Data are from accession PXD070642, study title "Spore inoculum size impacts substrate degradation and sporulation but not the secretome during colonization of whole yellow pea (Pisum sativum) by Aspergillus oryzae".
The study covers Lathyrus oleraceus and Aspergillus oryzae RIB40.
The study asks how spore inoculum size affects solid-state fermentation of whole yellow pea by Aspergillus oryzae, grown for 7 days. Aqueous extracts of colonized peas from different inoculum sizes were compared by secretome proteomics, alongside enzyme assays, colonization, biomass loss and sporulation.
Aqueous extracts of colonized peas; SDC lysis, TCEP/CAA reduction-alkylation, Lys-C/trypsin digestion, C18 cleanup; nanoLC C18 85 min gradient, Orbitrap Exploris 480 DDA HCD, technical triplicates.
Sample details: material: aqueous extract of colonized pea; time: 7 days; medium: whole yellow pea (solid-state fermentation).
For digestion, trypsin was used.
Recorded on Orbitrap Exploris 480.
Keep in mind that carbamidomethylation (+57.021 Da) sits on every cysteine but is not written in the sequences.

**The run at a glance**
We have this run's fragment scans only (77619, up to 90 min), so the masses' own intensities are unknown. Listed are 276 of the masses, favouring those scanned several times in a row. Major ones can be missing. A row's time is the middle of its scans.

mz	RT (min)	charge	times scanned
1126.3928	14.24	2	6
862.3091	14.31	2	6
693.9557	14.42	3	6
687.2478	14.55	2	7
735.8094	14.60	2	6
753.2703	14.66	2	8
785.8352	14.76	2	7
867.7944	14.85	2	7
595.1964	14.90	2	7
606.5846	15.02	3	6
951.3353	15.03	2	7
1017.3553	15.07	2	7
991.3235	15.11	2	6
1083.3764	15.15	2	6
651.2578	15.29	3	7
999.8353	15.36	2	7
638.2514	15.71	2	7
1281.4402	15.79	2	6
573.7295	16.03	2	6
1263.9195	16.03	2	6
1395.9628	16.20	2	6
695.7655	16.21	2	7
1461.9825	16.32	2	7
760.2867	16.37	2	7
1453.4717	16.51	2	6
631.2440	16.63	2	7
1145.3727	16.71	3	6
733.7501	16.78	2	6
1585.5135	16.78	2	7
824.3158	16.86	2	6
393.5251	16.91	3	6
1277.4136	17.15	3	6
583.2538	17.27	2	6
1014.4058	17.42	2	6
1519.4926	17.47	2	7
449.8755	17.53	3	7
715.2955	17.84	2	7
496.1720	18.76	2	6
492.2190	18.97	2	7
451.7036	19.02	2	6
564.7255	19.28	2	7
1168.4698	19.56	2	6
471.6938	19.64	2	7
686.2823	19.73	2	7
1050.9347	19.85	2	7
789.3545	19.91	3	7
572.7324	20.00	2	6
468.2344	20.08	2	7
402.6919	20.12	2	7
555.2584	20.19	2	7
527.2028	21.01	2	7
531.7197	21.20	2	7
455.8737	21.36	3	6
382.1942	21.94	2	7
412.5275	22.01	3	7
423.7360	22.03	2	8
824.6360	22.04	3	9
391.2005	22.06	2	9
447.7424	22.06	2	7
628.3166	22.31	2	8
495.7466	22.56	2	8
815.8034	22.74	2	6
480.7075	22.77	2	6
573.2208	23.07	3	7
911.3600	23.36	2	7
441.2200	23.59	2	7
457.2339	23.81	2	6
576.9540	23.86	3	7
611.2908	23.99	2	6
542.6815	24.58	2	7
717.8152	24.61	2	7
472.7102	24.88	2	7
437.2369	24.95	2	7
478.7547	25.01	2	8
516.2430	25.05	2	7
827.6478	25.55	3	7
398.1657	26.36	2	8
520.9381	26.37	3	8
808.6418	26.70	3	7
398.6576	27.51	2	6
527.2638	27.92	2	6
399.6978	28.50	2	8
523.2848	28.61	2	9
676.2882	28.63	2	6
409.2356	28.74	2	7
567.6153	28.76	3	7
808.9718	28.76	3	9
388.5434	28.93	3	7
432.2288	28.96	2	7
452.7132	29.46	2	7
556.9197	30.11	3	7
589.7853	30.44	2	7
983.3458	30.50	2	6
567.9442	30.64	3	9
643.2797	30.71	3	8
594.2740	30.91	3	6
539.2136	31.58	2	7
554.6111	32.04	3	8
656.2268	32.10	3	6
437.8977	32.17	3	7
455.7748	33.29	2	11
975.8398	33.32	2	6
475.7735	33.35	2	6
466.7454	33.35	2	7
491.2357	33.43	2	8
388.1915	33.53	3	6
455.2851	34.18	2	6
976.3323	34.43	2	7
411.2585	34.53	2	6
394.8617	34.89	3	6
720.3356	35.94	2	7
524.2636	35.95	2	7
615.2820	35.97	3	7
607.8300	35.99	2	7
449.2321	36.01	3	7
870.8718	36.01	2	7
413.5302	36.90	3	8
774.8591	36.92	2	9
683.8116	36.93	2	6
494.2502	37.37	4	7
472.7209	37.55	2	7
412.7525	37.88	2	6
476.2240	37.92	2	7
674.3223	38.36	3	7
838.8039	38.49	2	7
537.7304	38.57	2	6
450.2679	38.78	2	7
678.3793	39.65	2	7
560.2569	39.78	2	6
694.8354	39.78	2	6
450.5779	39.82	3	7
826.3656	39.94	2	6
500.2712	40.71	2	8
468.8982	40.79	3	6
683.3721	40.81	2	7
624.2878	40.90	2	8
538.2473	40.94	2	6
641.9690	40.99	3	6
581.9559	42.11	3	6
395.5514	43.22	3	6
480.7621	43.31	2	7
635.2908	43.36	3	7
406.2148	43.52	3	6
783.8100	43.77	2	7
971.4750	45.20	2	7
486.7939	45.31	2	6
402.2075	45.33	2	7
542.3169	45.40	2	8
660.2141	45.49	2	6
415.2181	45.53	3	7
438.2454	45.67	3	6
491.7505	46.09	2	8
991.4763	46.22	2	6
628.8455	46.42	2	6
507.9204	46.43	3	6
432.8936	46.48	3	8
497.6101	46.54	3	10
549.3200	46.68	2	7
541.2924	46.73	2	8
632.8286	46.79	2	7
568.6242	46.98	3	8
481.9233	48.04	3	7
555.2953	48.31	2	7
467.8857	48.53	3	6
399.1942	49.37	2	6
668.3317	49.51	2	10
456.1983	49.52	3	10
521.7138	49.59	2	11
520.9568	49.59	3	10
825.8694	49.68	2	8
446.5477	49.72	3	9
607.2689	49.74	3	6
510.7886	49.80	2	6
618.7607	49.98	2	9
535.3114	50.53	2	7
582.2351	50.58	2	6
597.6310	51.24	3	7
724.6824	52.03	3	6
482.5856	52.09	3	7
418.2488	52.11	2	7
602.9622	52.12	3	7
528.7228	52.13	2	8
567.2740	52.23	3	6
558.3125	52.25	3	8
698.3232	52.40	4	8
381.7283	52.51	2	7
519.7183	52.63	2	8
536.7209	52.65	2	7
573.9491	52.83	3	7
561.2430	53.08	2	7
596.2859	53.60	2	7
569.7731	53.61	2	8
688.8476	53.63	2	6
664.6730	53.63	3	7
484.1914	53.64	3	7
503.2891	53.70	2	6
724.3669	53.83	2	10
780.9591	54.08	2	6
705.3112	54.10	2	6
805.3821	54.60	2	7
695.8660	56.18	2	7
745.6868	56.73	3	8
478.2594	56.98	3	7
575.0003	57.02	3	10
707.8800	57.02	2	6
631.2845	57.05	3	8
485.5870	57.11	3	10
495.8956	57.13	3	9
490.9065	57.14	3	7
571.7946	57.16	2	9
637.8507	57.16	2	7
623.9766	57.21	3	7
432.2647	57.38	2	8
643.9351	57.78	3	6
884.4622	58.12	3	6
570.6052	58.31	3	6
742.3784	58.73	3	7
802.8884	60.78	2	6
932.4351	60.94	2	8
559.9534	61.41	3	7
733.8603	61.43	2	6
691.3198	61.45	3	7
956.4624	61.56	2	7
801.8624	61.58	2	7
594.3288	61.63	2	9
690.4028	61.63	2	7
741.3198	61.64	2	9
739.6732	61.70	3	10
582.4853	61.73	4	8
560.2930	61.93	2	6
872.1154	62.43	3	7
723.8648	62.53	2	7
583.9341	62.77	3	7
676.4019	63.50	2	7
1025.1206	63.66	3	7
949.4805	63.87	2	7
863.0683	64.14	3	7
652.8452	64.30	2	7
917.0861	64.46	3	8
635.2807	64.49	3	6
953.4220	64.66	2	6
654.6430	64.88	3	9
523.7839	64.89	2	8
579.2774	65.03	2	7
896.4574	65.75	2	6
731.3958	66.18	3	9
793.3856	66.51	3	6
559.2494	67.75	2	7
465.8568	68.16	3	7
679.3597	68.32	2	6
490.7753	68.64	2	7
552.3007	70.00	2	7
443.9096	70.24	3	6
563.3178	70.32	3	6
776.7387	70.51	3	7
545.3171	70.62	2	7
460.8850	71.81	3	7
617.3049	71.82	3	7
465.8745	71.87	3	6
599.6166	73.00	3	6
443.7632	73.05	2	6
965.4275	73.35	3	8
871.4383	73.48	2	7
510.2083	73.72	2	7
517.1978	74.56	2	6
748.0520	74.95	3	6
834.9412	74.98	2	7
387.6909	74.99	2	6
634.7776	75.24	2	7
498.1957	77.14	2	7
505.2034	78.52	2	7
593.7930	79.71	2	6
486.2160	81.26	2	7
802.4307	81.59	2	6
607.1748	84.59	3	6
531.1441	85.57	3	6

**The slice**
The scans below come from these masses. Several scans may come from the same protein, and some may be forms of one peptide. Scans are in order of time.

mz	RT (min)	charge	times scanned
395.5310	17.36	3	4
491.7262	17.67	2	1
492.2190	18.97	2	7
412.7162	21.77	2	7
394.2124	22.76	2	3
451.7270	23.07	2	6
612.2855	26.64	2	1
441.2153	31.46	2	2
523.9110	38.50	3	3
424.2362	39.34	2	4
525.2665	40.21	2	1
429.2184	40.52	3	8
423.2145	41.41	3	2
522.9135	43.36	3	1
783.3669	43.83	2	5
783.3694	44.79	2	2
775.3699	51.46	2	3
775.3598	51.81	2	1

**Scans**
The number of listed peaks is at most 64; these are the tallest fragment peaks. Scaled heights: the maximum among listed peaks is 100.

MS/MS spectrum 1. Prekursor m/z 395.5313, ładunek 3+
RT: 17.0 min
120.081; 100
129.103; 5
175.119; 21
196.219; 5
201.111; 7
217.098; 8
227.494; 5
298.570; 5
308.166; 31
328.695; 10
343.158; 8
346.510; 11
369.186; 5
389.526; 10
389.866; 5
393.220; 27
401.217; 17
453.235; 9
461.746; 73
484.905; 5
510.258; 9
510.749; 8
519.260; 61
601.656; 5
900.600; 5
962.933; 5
Peptide candidates:
1) FDHERVPER: 99%
From: Catalase B (catB, Q877A8)
Fragment matches:
175.119 y1
401.217 y3
201.111 y3^2
328.695 y5^2
393.220 y6^2
461.746 y7^2
308.166 y7^3
519.260 y8^2
346.510 y8^3
343.158 b5^2
453.235 y7-NH3^2
510.258 y8-H2O^2
510.749 y8-NH3^2
389.526 precursor-H2O^3
120.081 imm F

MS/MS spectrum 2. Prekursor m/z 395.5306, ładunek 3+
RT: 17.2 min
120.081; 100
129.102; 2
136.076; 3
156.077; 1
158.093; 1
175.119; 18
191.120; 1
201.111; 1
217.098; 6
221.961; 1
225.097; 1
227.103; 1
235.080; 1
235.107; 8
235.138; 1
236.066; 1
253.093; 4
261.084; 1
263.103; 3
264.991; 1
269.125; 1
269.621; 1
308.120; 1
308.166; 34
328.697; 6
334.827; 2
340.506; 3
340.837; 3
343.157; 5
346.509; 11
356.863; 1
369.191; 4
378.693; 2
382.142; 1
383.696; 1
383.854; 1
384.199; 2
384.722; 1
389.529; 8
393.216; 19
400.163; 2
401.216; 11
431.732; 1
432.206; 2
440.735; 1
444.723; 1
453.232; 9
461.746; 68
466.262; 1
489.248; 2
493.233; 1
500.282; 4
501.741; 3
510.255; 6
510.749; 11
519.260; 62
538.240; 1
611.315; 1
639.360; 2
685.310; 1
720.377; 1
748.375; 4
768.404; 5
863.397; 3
Same precursor as scan 1 and at about the same time. Shared peaks include scan 1's y3, y3^2, y5^2, y6^2, y7^2, y7^3, y8^2 and y8^3.
Peptide candidates:
1) FDHERVPER: 99%
From: Catalase B (catB, Q877A8)
Fragment matches:
175.119 y1
401.216 y3
201.111 y3^2
500.282 y4
328.697 y5^2
393.216 y6^2
461.746 y7^2
308.166 y7^3
519.260 y8^2
346.509 y8^3
263.103 b2
400.163 b3
685.310 b5
343.157 b5^2
158.093 y1-NH3
639.360 y5-NH3
768.404 y6-NH3
453.232 y7-NH3^2
510.255 y8-H2O^2
510.749 y8-NH3^2
432.206 b7-H2O^2
235.107 a2
389.529 precursor-H2O^3
225.097 int DH-CO
227.103 int PE
253.093 int DH
538.240 int DHER
120.081 imm F

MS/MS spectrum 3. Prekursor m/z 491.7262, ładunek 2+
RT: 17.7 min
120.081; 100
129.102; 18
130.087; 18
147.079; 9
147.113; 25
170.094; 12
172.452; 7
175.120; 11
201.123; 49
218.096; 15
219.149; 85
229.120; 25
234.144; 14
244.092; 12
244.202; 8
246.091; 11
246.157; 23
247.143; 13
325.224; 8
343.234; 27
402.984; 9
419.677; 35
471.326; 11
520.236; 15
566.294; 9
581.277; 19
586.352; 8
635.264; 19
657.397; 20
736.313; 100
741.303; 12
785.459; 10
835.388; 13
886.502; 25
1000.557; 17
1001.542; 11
Peptide candidates:
1) FVTDNGDSK: 99%
From: Catalase B (catB, Q877A8)
Fragment matches:
147.113 y1
234.144 y2
520.236 y5
635.264 y6
736.313 y7
835.388 y8
247.143 b2
129.102 y1-H2O
130.087 y1-NH3
219.149 a2
201.123 int VT
120.081 imm F

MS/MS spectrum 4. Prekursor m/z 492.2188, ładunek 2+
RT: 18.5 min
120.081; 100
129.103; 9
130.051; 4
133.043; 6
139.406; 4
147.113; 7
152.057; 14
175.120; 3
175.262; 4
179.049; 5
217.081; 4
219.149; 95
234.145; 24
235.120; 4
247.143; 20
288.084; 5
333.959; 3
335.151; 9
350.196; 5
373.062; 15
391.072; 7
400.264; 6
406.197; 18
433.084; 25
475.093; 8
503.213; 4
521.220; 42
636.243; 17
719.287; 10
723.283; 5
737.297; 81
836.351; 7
Compared with scan 3, the neutral mass is about 0.99 Da heavier. The peaks in common include scan 3's b2, y1 and y2. Shifted by that mass: that scan's y5 to 521.220, y6 to 636.243, y7 to 737.297.
Peptide candidates:
1) FVTDN(+0.98)GDSK: 99%
From: Catalase B (catB, Q877A8)
Fragment matches:
147.113 y1
234.145 y2
406.197 y4
521.220 y5
636.243 y6
737.297 y7
836.351 y8
247.143 b2
129.103 y1-H2O
503.213 y5-H2O
719.287 y7-H2O
219.149 a2
217.081 int TD
288.084 int DN(+0.98)G
120.081 imm F

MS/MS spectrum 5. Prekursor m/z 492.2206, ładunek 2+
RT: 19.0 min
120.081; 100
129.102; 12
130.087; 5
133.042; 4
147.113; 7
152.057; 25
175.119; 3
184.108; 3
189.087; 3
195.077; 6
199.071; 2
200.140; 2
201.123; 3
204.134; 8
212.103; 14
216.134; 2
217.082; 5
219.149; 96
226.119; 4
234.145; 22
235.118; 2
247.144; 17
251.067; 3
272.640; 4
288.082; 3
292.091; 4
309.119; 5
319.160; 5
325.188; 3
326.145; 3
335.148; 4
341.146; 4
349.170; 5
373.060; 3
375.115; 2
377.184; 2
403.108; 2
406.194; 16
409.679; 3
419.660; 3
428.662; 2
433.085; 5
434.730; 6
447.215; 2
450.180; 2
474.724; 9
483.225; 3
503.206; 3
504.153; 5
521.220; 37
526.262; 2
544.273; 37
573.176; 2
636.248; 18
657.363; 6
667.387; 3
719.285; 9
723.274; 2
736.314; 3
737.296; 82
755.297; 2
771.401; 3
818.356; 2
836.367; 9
The same precursor as scan 4 and at about the same time. The peaks in common include that scan's b2, y1, y2, y4, y5, y6, y7 and y8.
Peptide candidates:
1) FVTDN(+0.98)GDSK: 99%
From: Catalase B (catB, Q877A8)
Fragment matches:
147.113 y1
234.145 y2
349.170 y3
406.194 y4
521.220 y5
636.248 y6
737.296 y7
836.367 y8
247.144 b2
129.102 y1-H2O
130.087 y1-NH3
216.134 y2-H2O
503.206 y5-H2O
719.285 y7-H2O
818.356 y8-H2O
409.679 y8-H2O^2
219.149 a2
189.087 int TD-CO
199.071 int TD-H2O
201.123 int VT
217.082 int TD
288.082 int DN(+0.98)G
375.115 int N(+0.98)GDS
403.108 int DN(+0.98)GD
120.081 imm F

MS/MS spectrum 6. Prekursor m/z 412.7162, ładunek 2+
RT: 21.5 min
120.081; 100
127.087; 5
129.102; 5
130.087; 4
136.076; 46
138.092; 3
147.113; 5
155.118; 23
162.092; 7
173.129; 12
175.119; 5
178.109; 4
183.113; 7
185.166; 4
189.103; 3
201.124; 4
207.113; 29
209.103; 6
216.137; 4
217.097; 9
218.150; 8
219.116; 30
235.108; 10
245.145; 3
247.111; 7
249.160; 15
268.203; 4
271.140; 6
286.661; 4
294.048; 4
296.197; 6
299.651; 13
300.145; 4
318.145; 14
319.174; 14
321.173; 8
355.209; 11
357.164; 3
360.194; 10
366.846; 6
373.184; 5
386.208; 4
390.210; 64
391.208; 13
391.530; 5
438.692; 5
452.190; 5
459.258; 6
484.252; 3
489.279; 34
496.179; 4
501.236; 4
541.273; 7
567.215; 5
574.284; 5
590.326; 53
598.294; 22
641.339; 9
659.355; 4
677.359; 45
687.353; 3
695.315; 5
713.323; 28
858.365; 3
Peptide candidates:
1) FSTVAGSR: 99%
From: Catalase B (catB, Q877A8)
Fragment matches:
175.119 y1
319.174 y3
390.210 y4
489.279 y5
245.145 y5^2
590.326 y6
677.359 y7
235.108 b2
373.184 y4-NH3
286.661 y6-H2O^2
659.355 y7-H2O
217.097 b2-H2O
318.145 b3-H2O
207.113 a2
173.129 int TV-CO
183.113 int TV-H2O
201.124 int TV
120.081 imm F
Probable second peptide in the scan: M(+15.99)VLYDGGEHAK, charge 3, m/z 412.53; its peaks: y1 147.113, y2 218.150, b2 247.111, y3 355.209, b3 360.194, y4 484.252, y5 541.273, y6 598.294, y7 713.323

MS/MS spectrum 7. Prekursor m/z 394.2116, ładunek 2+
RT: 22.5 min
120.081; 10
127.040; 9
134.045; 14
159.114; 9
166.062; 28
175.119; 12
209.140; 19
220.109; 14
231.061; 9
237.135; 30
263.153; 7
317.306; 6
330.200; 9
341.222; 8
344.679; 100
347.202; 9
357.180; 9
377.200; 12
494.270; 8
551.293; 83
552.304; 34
Peptide candidates:
1) VHGFATR: 99%
From: Catalase B (catB, Q877A8)
Fragment matches:
175.119 y1
347.202 y3
494.270 y4
551.293 y5
344.679 y6^2
237.135 b2
209.140 a2
120.081 imm F

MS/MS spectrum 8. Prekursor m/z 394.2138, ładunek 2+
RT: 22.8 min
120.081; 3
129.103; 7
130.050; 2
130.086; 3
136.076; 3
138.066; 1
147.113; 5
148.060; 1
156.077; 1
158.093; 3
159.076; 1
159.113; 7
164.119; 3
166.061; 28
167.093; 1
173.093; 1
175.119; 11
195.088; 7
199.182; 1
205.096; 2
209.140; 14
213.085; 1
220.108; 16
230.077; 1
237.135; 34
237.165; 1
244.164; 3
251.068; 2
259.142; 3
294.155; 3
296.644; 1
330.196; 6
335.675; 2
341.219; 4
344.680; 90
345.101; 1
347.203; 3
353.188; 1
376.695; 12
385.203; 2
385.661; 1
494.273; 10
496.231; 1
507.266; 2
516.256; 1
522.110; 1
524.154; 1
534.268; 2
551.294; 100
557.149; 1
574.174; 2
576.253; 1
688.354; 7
The same precursor as scan 7 and at about the same time. The peaks in common include that scan's b2, y1, y3, y4, y5 and y6^2.
Peptide candidates:
1) VHGFATR: 98%
From: Catalase B (catB, Q877A8)
Fragment matches:
175.119 y1
347.203 y3
494.273 y4
551.294 y5
688.354 y6
344.680 y6^2
237.135 b2
294.155 b3
158.093 y1-NH3
259.142 y2-NH3
534.268 y5-NH3
335.675 y6-H2O^2
209.140 a2
167.093 int HG-CO
173.093 int AT
195.088 int HG
205.096 int GF
120.081 imm F

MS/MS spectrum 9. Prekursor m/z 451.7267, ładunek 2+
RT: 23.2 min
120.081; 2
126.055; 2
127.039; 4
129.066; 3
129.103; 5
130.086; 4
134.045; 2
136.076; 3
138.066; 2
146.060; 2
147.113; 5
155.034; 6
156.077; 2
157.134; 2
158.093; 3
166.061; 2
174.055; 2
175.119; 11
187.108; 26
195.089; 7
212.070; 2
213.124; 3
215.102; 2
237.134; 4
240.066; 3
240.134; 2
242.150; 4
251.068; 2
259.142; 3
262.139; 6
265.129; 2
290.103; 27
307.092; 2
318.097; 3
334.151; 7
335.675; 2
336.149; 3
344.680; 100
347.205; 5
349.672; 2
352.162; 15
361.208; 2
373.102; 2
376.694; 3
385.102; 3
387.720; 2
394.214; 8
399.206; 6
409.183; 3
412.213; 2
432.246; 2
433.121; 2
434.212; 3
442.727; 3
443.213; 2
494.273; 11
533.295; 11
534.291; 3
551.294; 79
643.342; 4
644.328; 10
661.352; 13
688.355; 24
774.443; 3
Compared with scan 8, this peptide measures about 115.03 Da heavier. The peaks in common include scan 8's y1, y3, y4, y5, y6 and y6^2. Shifted by that mass: that scan's b2 to 352.162 (b3 here), b3 to 409.183 (b4 here).
Peptide candidates:
1) DVHGFATR: 99%
From: Catalase B (catB, Q877A8)
Fragment matches:
175.119 y1
347.205 y3
494.273 y4
551.294 y5
688.355 y6
344.680 y6^2
394.214 y7^2
215.102 b2
352.162 b3
409.183 b4
158.093 y1-NH3
259.142 y2-NH3
335.675 y6-H2O^2
334.151 b3-H2O
187.108 a2
442.727 precursor-H2O^2
443.213 precursor-NH3^2
195.089 int HG
237.134 int VH
120.081 imm F

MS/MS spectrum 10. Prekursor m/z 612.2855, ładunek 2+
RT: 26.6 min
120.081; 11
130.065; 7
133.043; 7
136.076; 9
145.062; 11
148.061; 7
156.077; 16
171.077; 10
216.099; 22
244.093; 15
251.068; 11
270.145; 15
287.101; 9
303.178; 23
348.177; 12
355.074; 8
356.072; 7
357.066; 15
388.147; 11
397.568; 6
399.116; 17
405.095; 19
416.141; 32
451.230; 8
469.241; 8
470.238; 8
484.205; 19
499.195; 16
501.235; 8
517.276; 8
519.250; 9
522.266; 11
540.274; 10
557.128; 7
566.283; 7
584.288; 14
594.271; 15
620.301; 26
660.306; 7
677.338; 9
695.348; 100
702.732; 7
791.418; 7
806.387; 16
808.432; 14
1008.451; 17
Peptide candidates:
1) GDNEIPQAATAH: 90%
From: Catalase B (catB, Q877A8)
Fragment matches:
156.077 y1
470.238 y5
695.348 y7
348.177 y7^2
808.432 y8
469.241 y9^2
287.101 b3
416.141 b4
677.338 y7-H2O
399.116 b4-NH3
145.062 a2
388.147 a4

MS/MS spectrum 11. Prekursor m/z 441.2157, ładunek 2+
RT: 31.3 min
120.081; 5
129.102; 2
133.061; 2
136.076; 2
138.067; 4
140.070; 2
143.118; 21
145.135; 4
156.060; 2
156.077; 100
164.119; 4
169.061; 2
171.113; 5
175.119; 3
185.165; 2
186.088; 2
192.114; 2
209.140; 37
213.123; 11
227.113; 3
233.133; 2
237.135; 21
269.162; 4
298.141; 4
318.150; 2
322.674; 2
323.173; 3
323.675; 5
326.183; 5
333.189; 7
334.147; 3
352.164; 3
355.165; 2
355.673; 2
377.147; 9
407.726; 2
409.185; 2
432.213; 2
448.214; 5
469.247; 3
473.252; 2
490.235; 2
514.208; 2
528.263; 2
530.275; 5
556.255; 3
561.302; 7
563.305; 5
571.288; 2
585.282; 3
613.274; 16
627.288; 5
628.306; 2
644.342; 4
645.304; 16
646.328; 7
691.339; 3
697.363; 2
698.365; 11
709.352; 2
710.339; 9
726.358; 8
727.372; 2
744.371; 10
Peptide candidates:
1) HVDGFGIH: 99%
From: Catalase B (catB, Q877A8)
Fragment matches:
156.077 y1
269.162 y2
326.183 y3
473.252 y4
530.275 y5
645.304 y6
744.371 y7
237.135 b2
352.164 b3
409.185 b4
556.255 b5
613.274 b6
726.358 b7
138.067 y1-H2O
627.288 y6-H2O
209.140 a2
585.282 a6
698.365 a7
432.213 precursor-H2O^2
143.118 int GI-CO
171.113 int GI
377.147 int DGFG
120.081 imm F

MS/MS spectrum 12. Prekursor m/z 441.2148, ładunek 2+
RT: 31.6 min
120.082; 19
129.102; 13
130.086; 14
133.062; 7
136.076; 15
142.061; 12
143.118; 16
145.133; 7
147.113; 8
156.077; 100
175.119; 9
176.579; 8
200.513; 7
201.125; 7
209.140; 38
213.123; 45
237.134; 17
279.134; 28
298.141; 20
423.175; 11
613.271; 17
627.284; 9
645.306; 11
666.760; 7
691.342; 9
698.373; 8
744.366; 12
The same precursor as scan 11 and at about the same time. Recurring here: scan 11's b2, b6, y1, y6 and y7.
Peptide candidates:
1) HVDGFGIH: 98%
From: Catalase B (catB, Q877A8)
Fragment matches:
156.077 y1
645.306 y6
744.366 y7
237.134 b2
613.271 b6
627.284 y6-H2O
209.140 a2
120.082 imm F

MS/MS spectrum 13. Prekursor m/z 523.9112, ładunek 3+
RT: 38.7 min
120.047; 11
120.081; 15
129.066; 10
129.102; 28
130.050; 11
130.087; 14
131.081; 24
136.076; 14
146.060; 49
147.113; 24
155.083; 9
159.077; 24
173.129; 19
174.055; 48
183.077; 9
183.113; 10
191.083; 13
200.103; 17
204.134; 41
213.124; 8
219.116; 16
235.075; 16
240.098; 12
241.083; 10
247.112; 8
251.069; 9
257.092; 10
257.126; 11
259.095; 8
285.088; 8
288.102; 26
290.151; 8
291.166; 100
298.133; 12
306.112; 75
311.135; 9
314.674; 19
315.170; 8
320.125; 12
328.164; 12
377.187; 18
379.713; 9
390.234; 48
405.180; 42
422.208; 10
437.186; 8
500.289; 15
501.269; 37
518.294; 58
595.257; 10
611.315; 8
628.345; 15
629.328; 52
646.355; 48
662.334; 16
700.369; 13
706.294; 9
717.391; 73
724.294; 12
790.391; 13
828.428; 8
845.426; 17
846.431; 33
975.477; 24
Peptide candidates:
1) ASM(+15.99)VW(+3.99)EEAQQVSGK: 90%
From: Catalase B (catB, Q877A8)
Fragment matches:
147.113 y1
204.134 y2
291.166 y3
390.234 y4
518.294 y5
646.355 y6
717.391 y7
846.431 y8
975.477 y9
422.208 y11^3
159.077 b2
306.112 b3
405.180 b4
595.257 b5
724.294 b6
129.102 y1-H2O
130.087 y1-NH3
500.289 y5-H2O
501.269 y5-NH3
628.345 y6-H2O
629.328 y6-NH3
314.674 y6-H2O^2
315.170 y6-NH3^2
700.369 y7-NH3
828.428 y8-H2O
288.102 b3-H2O
706.294 b6-H2O
131.081 a2
377.187 a4
200.103 int AQ
219.116 int M(+15.99)V-CO
235.075 int SM(+15.99)
241.083 int EE-H2O
247.112 int M(+15.99)V
257.126 int QQ
259.095 int EE
290.151 int VW(+3.99)
320.125 int W(+3.99)E
328.164 int AQQ
437.186 int M(+15.99)VW(+3.99)

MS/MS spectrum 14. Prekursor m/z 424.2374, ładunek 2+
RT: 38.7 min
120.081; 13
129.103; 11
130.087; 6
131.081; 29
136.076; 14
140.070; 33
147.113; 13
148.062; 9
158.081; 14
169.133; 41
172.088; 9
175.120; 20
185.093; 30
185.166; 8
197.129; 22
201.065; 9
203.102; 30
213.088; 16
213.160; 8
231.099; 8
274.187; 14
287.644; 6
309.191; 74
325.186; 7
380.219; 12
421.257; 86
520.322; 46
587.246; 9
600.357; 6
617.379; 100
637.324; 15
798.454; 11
Peptide candidates:
1) ETPVFVR: 99%
From: Catalase B (catB, Q877A8)
Fragment matches:
175.120 y1
274.187 y2
421.257 y3
520.322 y4
617.379 y5
309.191 y5^2
231.099 b2
600.357 y5-NH3
213.088 b2-H2O
203.102 a2
169.133 int PV-CO
197.129 int PV
120.081 imm F

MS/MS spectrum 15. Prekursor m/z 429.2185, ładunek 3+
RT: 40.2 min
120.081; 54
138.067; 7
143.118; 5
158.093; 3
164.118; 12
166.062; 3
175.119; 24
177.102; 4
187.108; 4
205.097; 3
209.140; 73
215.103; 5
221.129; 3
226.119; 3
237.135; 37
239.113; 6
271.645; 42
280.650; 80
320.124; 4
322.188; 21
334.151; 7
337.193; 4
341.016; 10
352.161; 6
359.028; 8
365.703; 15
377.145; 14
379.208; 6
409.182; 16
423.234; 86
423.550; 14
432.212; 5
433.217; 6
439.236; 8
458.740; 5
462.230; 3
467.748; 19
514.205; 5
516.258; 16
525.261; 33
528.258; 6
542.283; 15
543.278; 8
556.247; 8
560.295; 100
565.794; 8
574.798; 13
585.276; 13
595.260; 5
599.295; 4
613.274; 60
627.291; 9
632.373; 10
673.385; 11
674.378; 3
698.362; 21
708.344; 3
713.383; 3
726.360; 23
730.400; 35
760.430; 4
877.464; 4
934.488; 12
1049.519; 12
Against scan 11, the neutral mass is about 404.22 Da heavier. The peaks in common include scan 11's b2, b3, b4, b5, b6 and b7. Shifted by that mass: that scan's y1 to 560.295 (y4 here), y2 to 673.385 (y5 here), y3 to 730.400 (y6 here), y4 to 877.464 (y7 here), y5 to 934.488 (y8 here).
Peptide candidates:
1) HVDGFGIHTFR: 99%
From: Catalase B (catB, Q877A8)
Fragment matches:
175.119 y1
322.188 y2
423.234 y3
560.295 y4
280.650 y4^2
673.385 y5
337.193 y5^2
730.400 y6
365.703 y6^2
877.464 y7
439.236 y7^2
934.488 y8
467.748 y8^2
1049.519 y9
525.261 y9^2
574.798 y10^2
237.135 b2
352.161 b3
409.182 b4
205.097 b4^2
556.247 b5
613.274 b6
726.360 b7
432.212 b8^2
158.093 y1-NH3
542.283 y4-H2O
271.645 y4-H2O^2
458.740 y8-H2O^2
516.258 y9-H2O^2
565.794 y10-H2O^2
334.151 b3-H2O
595.260 b6-H2O
708.344 b7-H2O
209.140 a2
528.258 a5
585.276 a6
698.362 a7
187.108 int VD-CO
215.103 int VD
239.113 int HT
320.124 int DGF
377.145 int DGFG
120.081 imm F

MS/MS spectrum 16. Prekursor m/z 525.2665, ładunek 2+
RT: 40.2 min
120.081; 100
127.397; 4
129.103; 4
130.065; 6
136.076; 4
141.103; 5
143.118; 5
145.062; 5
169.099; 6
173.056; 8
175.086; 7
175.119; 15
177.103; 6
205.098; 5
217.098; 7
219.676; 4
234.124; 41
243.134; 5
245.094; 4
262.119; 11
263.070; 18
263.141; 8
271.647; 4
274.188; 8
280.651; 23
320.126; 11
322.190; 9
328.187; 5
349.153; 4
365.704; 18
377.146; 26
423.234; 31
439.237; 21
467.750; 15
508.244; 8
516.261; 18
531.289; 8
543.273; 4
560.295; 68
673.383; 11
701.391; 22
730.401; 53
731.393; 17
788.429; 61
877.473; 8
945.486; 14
Against scan 15, this peptide measures about 236.12 Da lighter. Shared peaks include scan 15's y4, y4^2, y5, y6, y6^2, y7, y7^2 and y8^2. Moved by the same mass: scan 15's b5 to 320.126 (b3 here).
Peptide candidates:
1) DGFGIHTFR: 90%
From: Catalase B (catB, Q877A8)
Fragment matches:
175.119 y1
322.190 y2
423.234 y3
560.295 y4
280.651 y4^2
673.383 y5
730.401 y6
365.704 y6^2
877.473 y7
439.237 y7^2
467.750 y8^2
173.056 b2
320.126 b3
377.146 b4
543.273 y4-NH3
271.647 y4-H2O^2
328.187 y5-H2O^2
145.062 a2
349.153 a4
516.261 precursor-H2O^2
177.103 int GF-CO
205.098 int GF
262.119 int GFG
120.081 imm F

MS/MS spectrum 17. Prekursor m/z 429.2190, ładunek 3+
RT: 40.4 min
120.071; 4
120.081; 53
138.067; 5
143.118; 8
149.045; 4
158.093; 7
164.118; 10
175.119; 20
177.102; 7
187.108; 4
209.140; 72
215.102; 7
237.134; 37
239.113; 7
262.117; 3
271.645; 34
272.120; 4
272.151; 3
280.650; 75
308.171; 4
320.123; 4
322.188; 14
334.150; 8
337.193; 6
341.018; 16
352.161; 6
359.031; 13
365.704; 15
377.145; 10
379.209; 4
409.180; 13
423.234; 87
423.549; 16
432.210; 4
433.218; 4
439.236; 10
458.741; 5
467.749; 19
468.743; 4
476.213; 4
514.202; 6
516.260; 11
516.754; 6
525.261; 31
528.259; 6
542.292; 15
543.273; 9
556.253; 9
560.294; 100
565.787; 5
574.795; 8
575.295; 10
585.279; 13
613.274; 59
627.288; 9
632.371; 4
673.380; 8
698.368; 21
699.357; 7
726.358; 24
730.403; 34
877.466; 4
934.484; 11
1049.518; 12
Same precursor as scan 15 and at about the same time. The peaks in common include scan 15's y6^2, y7, y7^2, y8, y8^2, y9, y9^2 and y10^2.
Peptide candidates:
1) HVDGFGIHTFR: 99%
From: Catalase B (catB, Q877A8)
Fragment matches:
175.119 y1
322.188 y2
423.234 y3
560.294 y4
280.650 y4^2
673.380 y5
337.193 y5^2
730.403 y6
365.704 y6^2
877.466 y7
439.236 y7^2
934.484 y8
467.749 y8^2
1049.518 y9
525.261 y9^2
574.795 y10^2
237.134 b2
352.161 b3
409.180 b4
556.253 b5
613.274 b6
726.358 b7
432.210 b8^2
158.093 y1-NH3
543.273 y4-NH3
271.645 y4-H2O^2
458.741 y8-H2O^2
516.260 y9-H2O^2
516.754 y9-NH3^2
565.787 y10-H2O^2
334.150 b3-H2O
209.140 a2
528.259 a5
585.279 a6
423.549 precursor-NH3^3
187.108 int VD-CO
215.102 int VD
239.113 int HT
262.117 int GFG
308.171 int GIH
320.123 int DGF
377.145 int DGFG
120.081 imm F
575.295 y10^2+i

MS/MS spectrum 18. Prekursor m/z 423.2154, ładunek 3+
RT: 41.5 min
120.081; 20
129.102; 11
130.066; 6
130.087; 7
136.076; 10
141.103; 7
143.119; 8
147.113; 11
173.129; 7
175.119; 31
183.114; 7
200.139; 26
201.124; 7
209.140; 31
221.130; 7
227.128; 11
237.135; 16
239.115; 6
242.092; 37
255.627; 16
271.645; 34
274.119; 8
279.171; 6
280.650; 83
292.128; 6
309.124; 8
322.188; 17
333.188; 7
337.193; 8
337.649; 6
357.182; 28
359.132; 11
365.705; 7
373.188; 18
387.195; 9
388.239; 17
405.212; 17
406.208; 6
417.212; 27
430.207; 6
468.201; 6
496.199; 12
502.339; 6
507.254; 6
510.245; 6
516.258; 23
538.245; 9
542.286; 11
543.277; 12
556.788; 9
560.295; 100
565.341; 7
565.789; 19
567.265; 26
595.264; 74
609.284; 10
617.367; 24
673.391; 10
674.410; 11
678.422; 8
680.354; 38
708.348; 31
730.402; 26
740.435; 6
Relative to scan 15, this peptide measures about 18.01 Da lighter. Recurring here: scan 15's b2, y1, y2, y4, y4^2, y5^2, y6 and y6^2. Shifted by that mass, divided by the ion's charge: scan 15's b5 to 538.245, b6 to 595.264, b7 to 708.348, y9^2 to 516.258, y10^2 to 565.789.
Peptide candidates:
1) HVD(-18.01)GFGIHTFR: 85%
From: Catalase B (catB, Q877A8)
Fragment matches:
175.119 y1
322.188 y2
560.295 y4
280.650 y4^2
337.193 y5^2
730.402 y6
365.705 y6^2
516.258 y9^2
565.789 y10^2
237.135 b2
538.245 b5
595.264 b6
708.348 b7
406.208 y3-NH3
542.286 y4-H2O
271.645 y4-H2O^2
507.254 y9-H2O^2
556.788 y10-H2O^2
209.140 a2
510.245 a5
567.265 a6
680.354 a7
417.212 precursor-H2O^3
239.115 int HT
120.081 imm F

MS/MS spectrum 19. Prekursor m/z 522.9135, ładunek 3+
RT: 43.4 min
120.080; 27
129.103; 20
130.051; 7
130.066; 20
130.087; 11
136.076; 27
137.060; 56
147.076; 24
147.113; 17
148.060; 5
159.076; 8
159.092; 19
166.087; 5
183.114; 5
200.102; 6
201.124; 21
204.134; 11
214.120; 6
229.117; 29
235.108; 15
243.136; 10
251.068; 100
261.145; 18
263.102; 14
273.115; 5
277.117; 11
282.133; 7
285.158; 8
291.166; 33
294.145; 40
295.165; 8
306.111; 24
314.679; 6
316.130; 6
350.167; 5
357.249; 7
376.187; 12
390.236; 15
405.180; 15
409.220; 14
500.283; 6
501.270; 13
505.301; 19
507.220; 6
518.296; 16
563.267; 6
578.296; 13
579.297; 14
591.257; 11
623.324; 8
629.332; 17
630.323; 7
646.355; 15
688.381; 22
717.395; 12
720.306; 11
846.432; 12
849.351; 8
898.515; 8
Peptide candidates:
1) ASM(+15.99)VWEEAQQVSGK via the M+1 peak: 99%
From: Catalase B (catB, Q877A8)
Fragment matches:
147.113 y1
204.134 y2
291.166 y3
390.236 y4
518.296 y5
646.355 y6
717.395 y7
846.432 y8
159.076 b2
306.111 b3
405.180 b4
591.257 b5
720.306 b6
849.351 b7
129.103 y1-H2O
130.087 y1-NH3
500.283 y5-H2O
501.270 y5-NH3
629.332 y6-NH3
314.679 y6-H2O^2
563.267 a5
159.092 imm W

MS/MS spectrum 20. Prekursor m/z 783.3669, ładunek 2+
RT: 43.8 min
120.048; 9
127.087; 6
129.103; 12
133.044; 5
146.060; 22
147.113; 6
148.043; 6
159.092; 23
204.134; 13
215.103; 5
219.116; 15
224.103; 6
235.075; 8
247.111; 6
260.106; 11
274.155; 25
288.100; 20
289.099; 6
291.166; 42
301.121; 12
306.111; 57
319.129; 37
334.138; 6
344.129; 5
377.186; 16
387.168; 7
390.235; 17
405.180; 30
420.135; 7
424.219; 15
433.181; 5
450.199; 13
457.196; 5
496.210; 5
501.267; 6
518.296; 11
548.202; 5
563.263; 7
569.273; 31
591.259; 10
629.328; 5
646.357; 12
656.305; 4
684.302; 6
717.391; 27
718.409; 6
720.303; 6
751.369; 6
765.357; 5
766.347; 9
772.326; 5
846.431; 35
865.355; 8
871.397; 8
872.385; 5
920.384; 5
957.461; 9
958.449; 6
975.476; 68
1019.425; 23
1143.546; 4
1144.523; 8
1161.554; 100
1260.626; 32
Against scan 13, the neutral mass is about 3.99 Da lighter. Shared peaks include scan 13's y2, y3, y4, y5, y6, y7, y8 and y9. Moved by the same mass: scan 13's b5 to 591.259, b6 to 720.303.
Peptide candidates:
1) ASM(+15.99)VWEEAQQVSGK: 99%
From: Catalase B (catB, Q877A8)
Fragment matches:
147.113 y1
204.134 y2
291.166 y3
390.235 y4
518.296 y5
646.357 y6
717.391 y7
846.431 y8
975.476 y9
1161.554 y10
1260.626 y11
306.111 b3
405.180 b4
591.259 b5
720.303 b6
920.384 b8
129.103 y1-H2O
501.267 y5-NH3
629.328 y6-NH3
957.461 y9-H2O
958.449 y9-NH3
1143.546 y10-H2O
1144.523 y10-NH3
288.100 b3-H2O
387.168 b4-H2O
656.305 b6-CH4SO
377.186 a4
563.263 a5
751.369 precursor-CH4SO^2
219.116 int M(+15.99)V-CO
235.075 int SM(+15.99)
247.111 int M(+15.99)V
159.092 imm W

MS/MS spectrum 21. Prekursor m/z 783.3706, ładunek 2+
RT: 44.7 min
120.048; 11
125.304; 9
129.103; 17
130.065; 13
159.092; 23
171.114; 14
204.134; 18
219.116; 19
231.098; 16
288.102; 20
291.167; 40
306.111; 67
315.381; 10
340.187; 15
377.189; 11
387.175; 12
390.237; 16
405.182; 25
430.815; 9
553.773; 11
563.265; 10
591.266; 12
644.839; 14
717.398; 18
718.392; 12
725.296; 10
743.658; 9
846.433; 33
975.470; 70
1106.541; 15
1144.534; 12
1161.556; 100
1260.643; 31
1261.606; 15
Same precursor as scan 20. Shared peaks include that scan's y2, y3, y4, y7, y8, y9, y10 and y11.
Peptide candidates:
1) ASM(+15.99)VWEEAQQVSGK: 99%
From: Catalase B (catB, Q877A8)
Fragment matches:
204.134 y2
291.167 y3
390.237 y4
717.398 y7
846.433 y8
975.470 y9
1161.556 y10
1260.643 y11
306.111 b3
405.182 b4
591.266 b5
129.103 y1-H2O
1144.534 y10-NH3
288.102 b3-H2O
387.175 b4-H2O
377.189 a4
563.265 a5
159.092 imm W

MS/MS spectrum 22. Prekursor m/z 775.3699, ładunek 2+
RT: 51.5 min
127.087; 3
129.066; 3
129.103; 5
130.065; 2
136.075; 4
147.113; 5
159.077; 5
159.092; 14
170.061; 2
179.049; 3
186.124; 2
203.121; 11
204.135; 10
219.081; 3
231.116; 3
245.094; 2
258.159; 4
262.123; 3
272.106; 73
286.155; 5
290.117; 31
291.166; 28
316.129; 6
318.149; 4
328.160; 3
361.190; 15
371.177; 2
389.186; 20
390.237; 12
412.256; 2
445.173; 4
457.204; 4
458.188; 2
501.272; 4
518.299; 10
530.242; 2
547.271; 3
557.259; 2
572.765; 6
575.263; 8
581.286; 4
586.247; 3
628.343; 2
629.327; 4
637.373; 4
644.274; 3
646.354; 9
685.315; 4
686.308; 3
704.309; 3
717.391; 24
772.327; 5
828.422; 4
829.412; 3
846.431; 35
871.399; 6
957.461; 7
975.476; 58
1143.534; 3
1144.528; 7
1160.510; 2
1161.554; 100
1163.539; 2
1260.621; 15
Against scan 20, this peptide measures about 15.99 Da lighter. Shared peaks include that scan's y4, y5, y6, y7, y8, y9, y10 and y11. Shifted by that mass: scan 20's b3 to 290.117, b4 to 389.186, b5 to 575.263, b6 to 704.309.
Peptide candidates:
1) ASMVWEEAQQVSGK: 99%
From: Catalase B (catB, Q877A8)
Fragment matches:
147.113 y1
204.135 y2
291.166 y3
390.237 y4
518.299 y5
646.354 y6
717.391 y7
846.431 y8
975.476 y9
1161.554 y10
581.286 y10^2
1260.621 y11
159.077 b2
290.117 b3
389.186 b4
575.263 b5
704.309 b6
1160.510 b10
129.103 y1-H2O
186.124 y2-H2O
501.272 y5-NH3
628.343 y6-H2O
629.327 y6-NH3
828.422 y8-H2O
829.412 y8-NH3
957.461 y9-H2O
1143.534 y10-H2O
1144.528 y10-NH3
572.765 y10-NH3^2
272.106 b3-H2O
371.177 b4-H2O
557.259 b5-H2O
262.123 a3
361.190 a4
547.271 a5
203.121 int MV-CO
219.081 int SM
231.116 int MV
258.159 int VW-CO
286.155 int VW
316.129 int WE
318.149 int SMV
328.160 int AQQ
445.173 int WEE
457.204 int EAQQ
458.188 int EEAQ
159.092 imm W

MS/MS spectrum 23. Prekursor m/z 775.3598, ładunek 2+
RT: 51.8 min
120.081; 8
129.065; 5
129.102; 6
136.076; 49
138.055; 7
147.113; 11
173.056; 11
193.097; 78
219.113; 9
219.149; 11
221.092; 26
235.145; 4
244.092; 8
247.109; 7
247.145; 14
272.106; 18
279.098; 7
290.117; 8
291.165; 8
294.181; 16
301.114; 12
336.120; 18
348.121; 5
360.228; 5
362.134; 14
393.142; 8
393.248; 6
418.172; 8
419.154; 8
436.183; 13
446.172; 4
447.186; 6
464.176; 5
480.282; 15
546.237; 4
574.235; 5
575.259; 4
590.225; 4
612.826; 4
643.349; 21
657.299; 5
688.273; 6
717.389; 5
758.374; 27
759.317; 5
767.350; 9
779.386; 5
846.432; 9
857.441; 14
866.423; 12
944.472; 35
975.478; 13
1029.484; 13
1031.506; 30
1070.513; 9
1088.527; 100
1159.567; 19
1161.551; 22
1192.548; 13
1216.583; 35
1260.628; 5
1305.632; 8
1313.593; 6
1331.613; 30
Same precursor as scan 22 and at about the same time. The peaks in common include scan 22's b5, y1, y3, y7, y8, y9, y10 and y11.
Peptide candidates:
1) ASMVWEEAQQVSGK: 90%
From: Catalase B (catB, Q877A8)
Fragment matches:
147.113 y1
291.165 y3
717.389 y7
846.432 y8
975.478 y9
1161.551 y10
1260.628 y11
290.117 b3
575.259 b5
129.102 y1-H2O
272.106 b3-H2O

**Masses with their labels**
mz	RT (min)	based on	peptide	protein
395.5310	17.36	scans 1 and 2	FDHERVPER	catB
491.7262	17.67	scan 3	FVTDNGDSK	catB
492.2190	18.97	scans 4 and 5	FVTDN(+0.98)GDSK	catB
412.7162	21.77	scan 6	FSTVAGSR	catB
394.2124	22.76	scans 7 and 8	VHGFATR	catB
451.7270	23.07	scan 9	DVHGFATR	catB
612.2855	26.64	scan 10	GDNEIPQAATAH	catB
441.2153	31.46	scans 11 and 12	HVDGFGIH	catB
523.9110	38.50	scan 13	ASM(+15.99)VW(+3.99)EEAQQVSGK	catB
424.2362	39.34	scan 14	ETPVFVR	catB
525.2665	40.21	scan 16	DGFGIHTFR	catB
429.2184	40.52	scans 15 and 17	HVDGFGIHTFR	catB
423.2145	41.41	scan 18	HVD(-18.01)GFGIHTFR	catB
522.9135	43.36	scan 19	ASM(+15.99)VWEEAQQVSGK via the M+1 peak	catB
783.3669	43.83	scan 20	ASM(+15.99)VWEEAQQVSGK	catB
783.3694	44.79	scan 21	ASM(+15.99)VWEEAQQVSGK	catB
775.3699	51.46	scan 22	ASMVWEEAQQVSGK	catB
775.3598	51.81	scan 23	ASMVWEEAQQVSGK	catB

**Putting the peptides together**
- Scans 1, 2, 3, 4, 5, 6, 7, 8, 9, 10, 11, 12, 13, 14, 15, 16, 17, 18, 19, 20, 21, 22 and 23: 11 peptides of Catalase B (catB, Q877A8). These scans cover residues 90-98, 132-146, 154-161, 198-209, 241-260 and 273-286 of its 725 residues.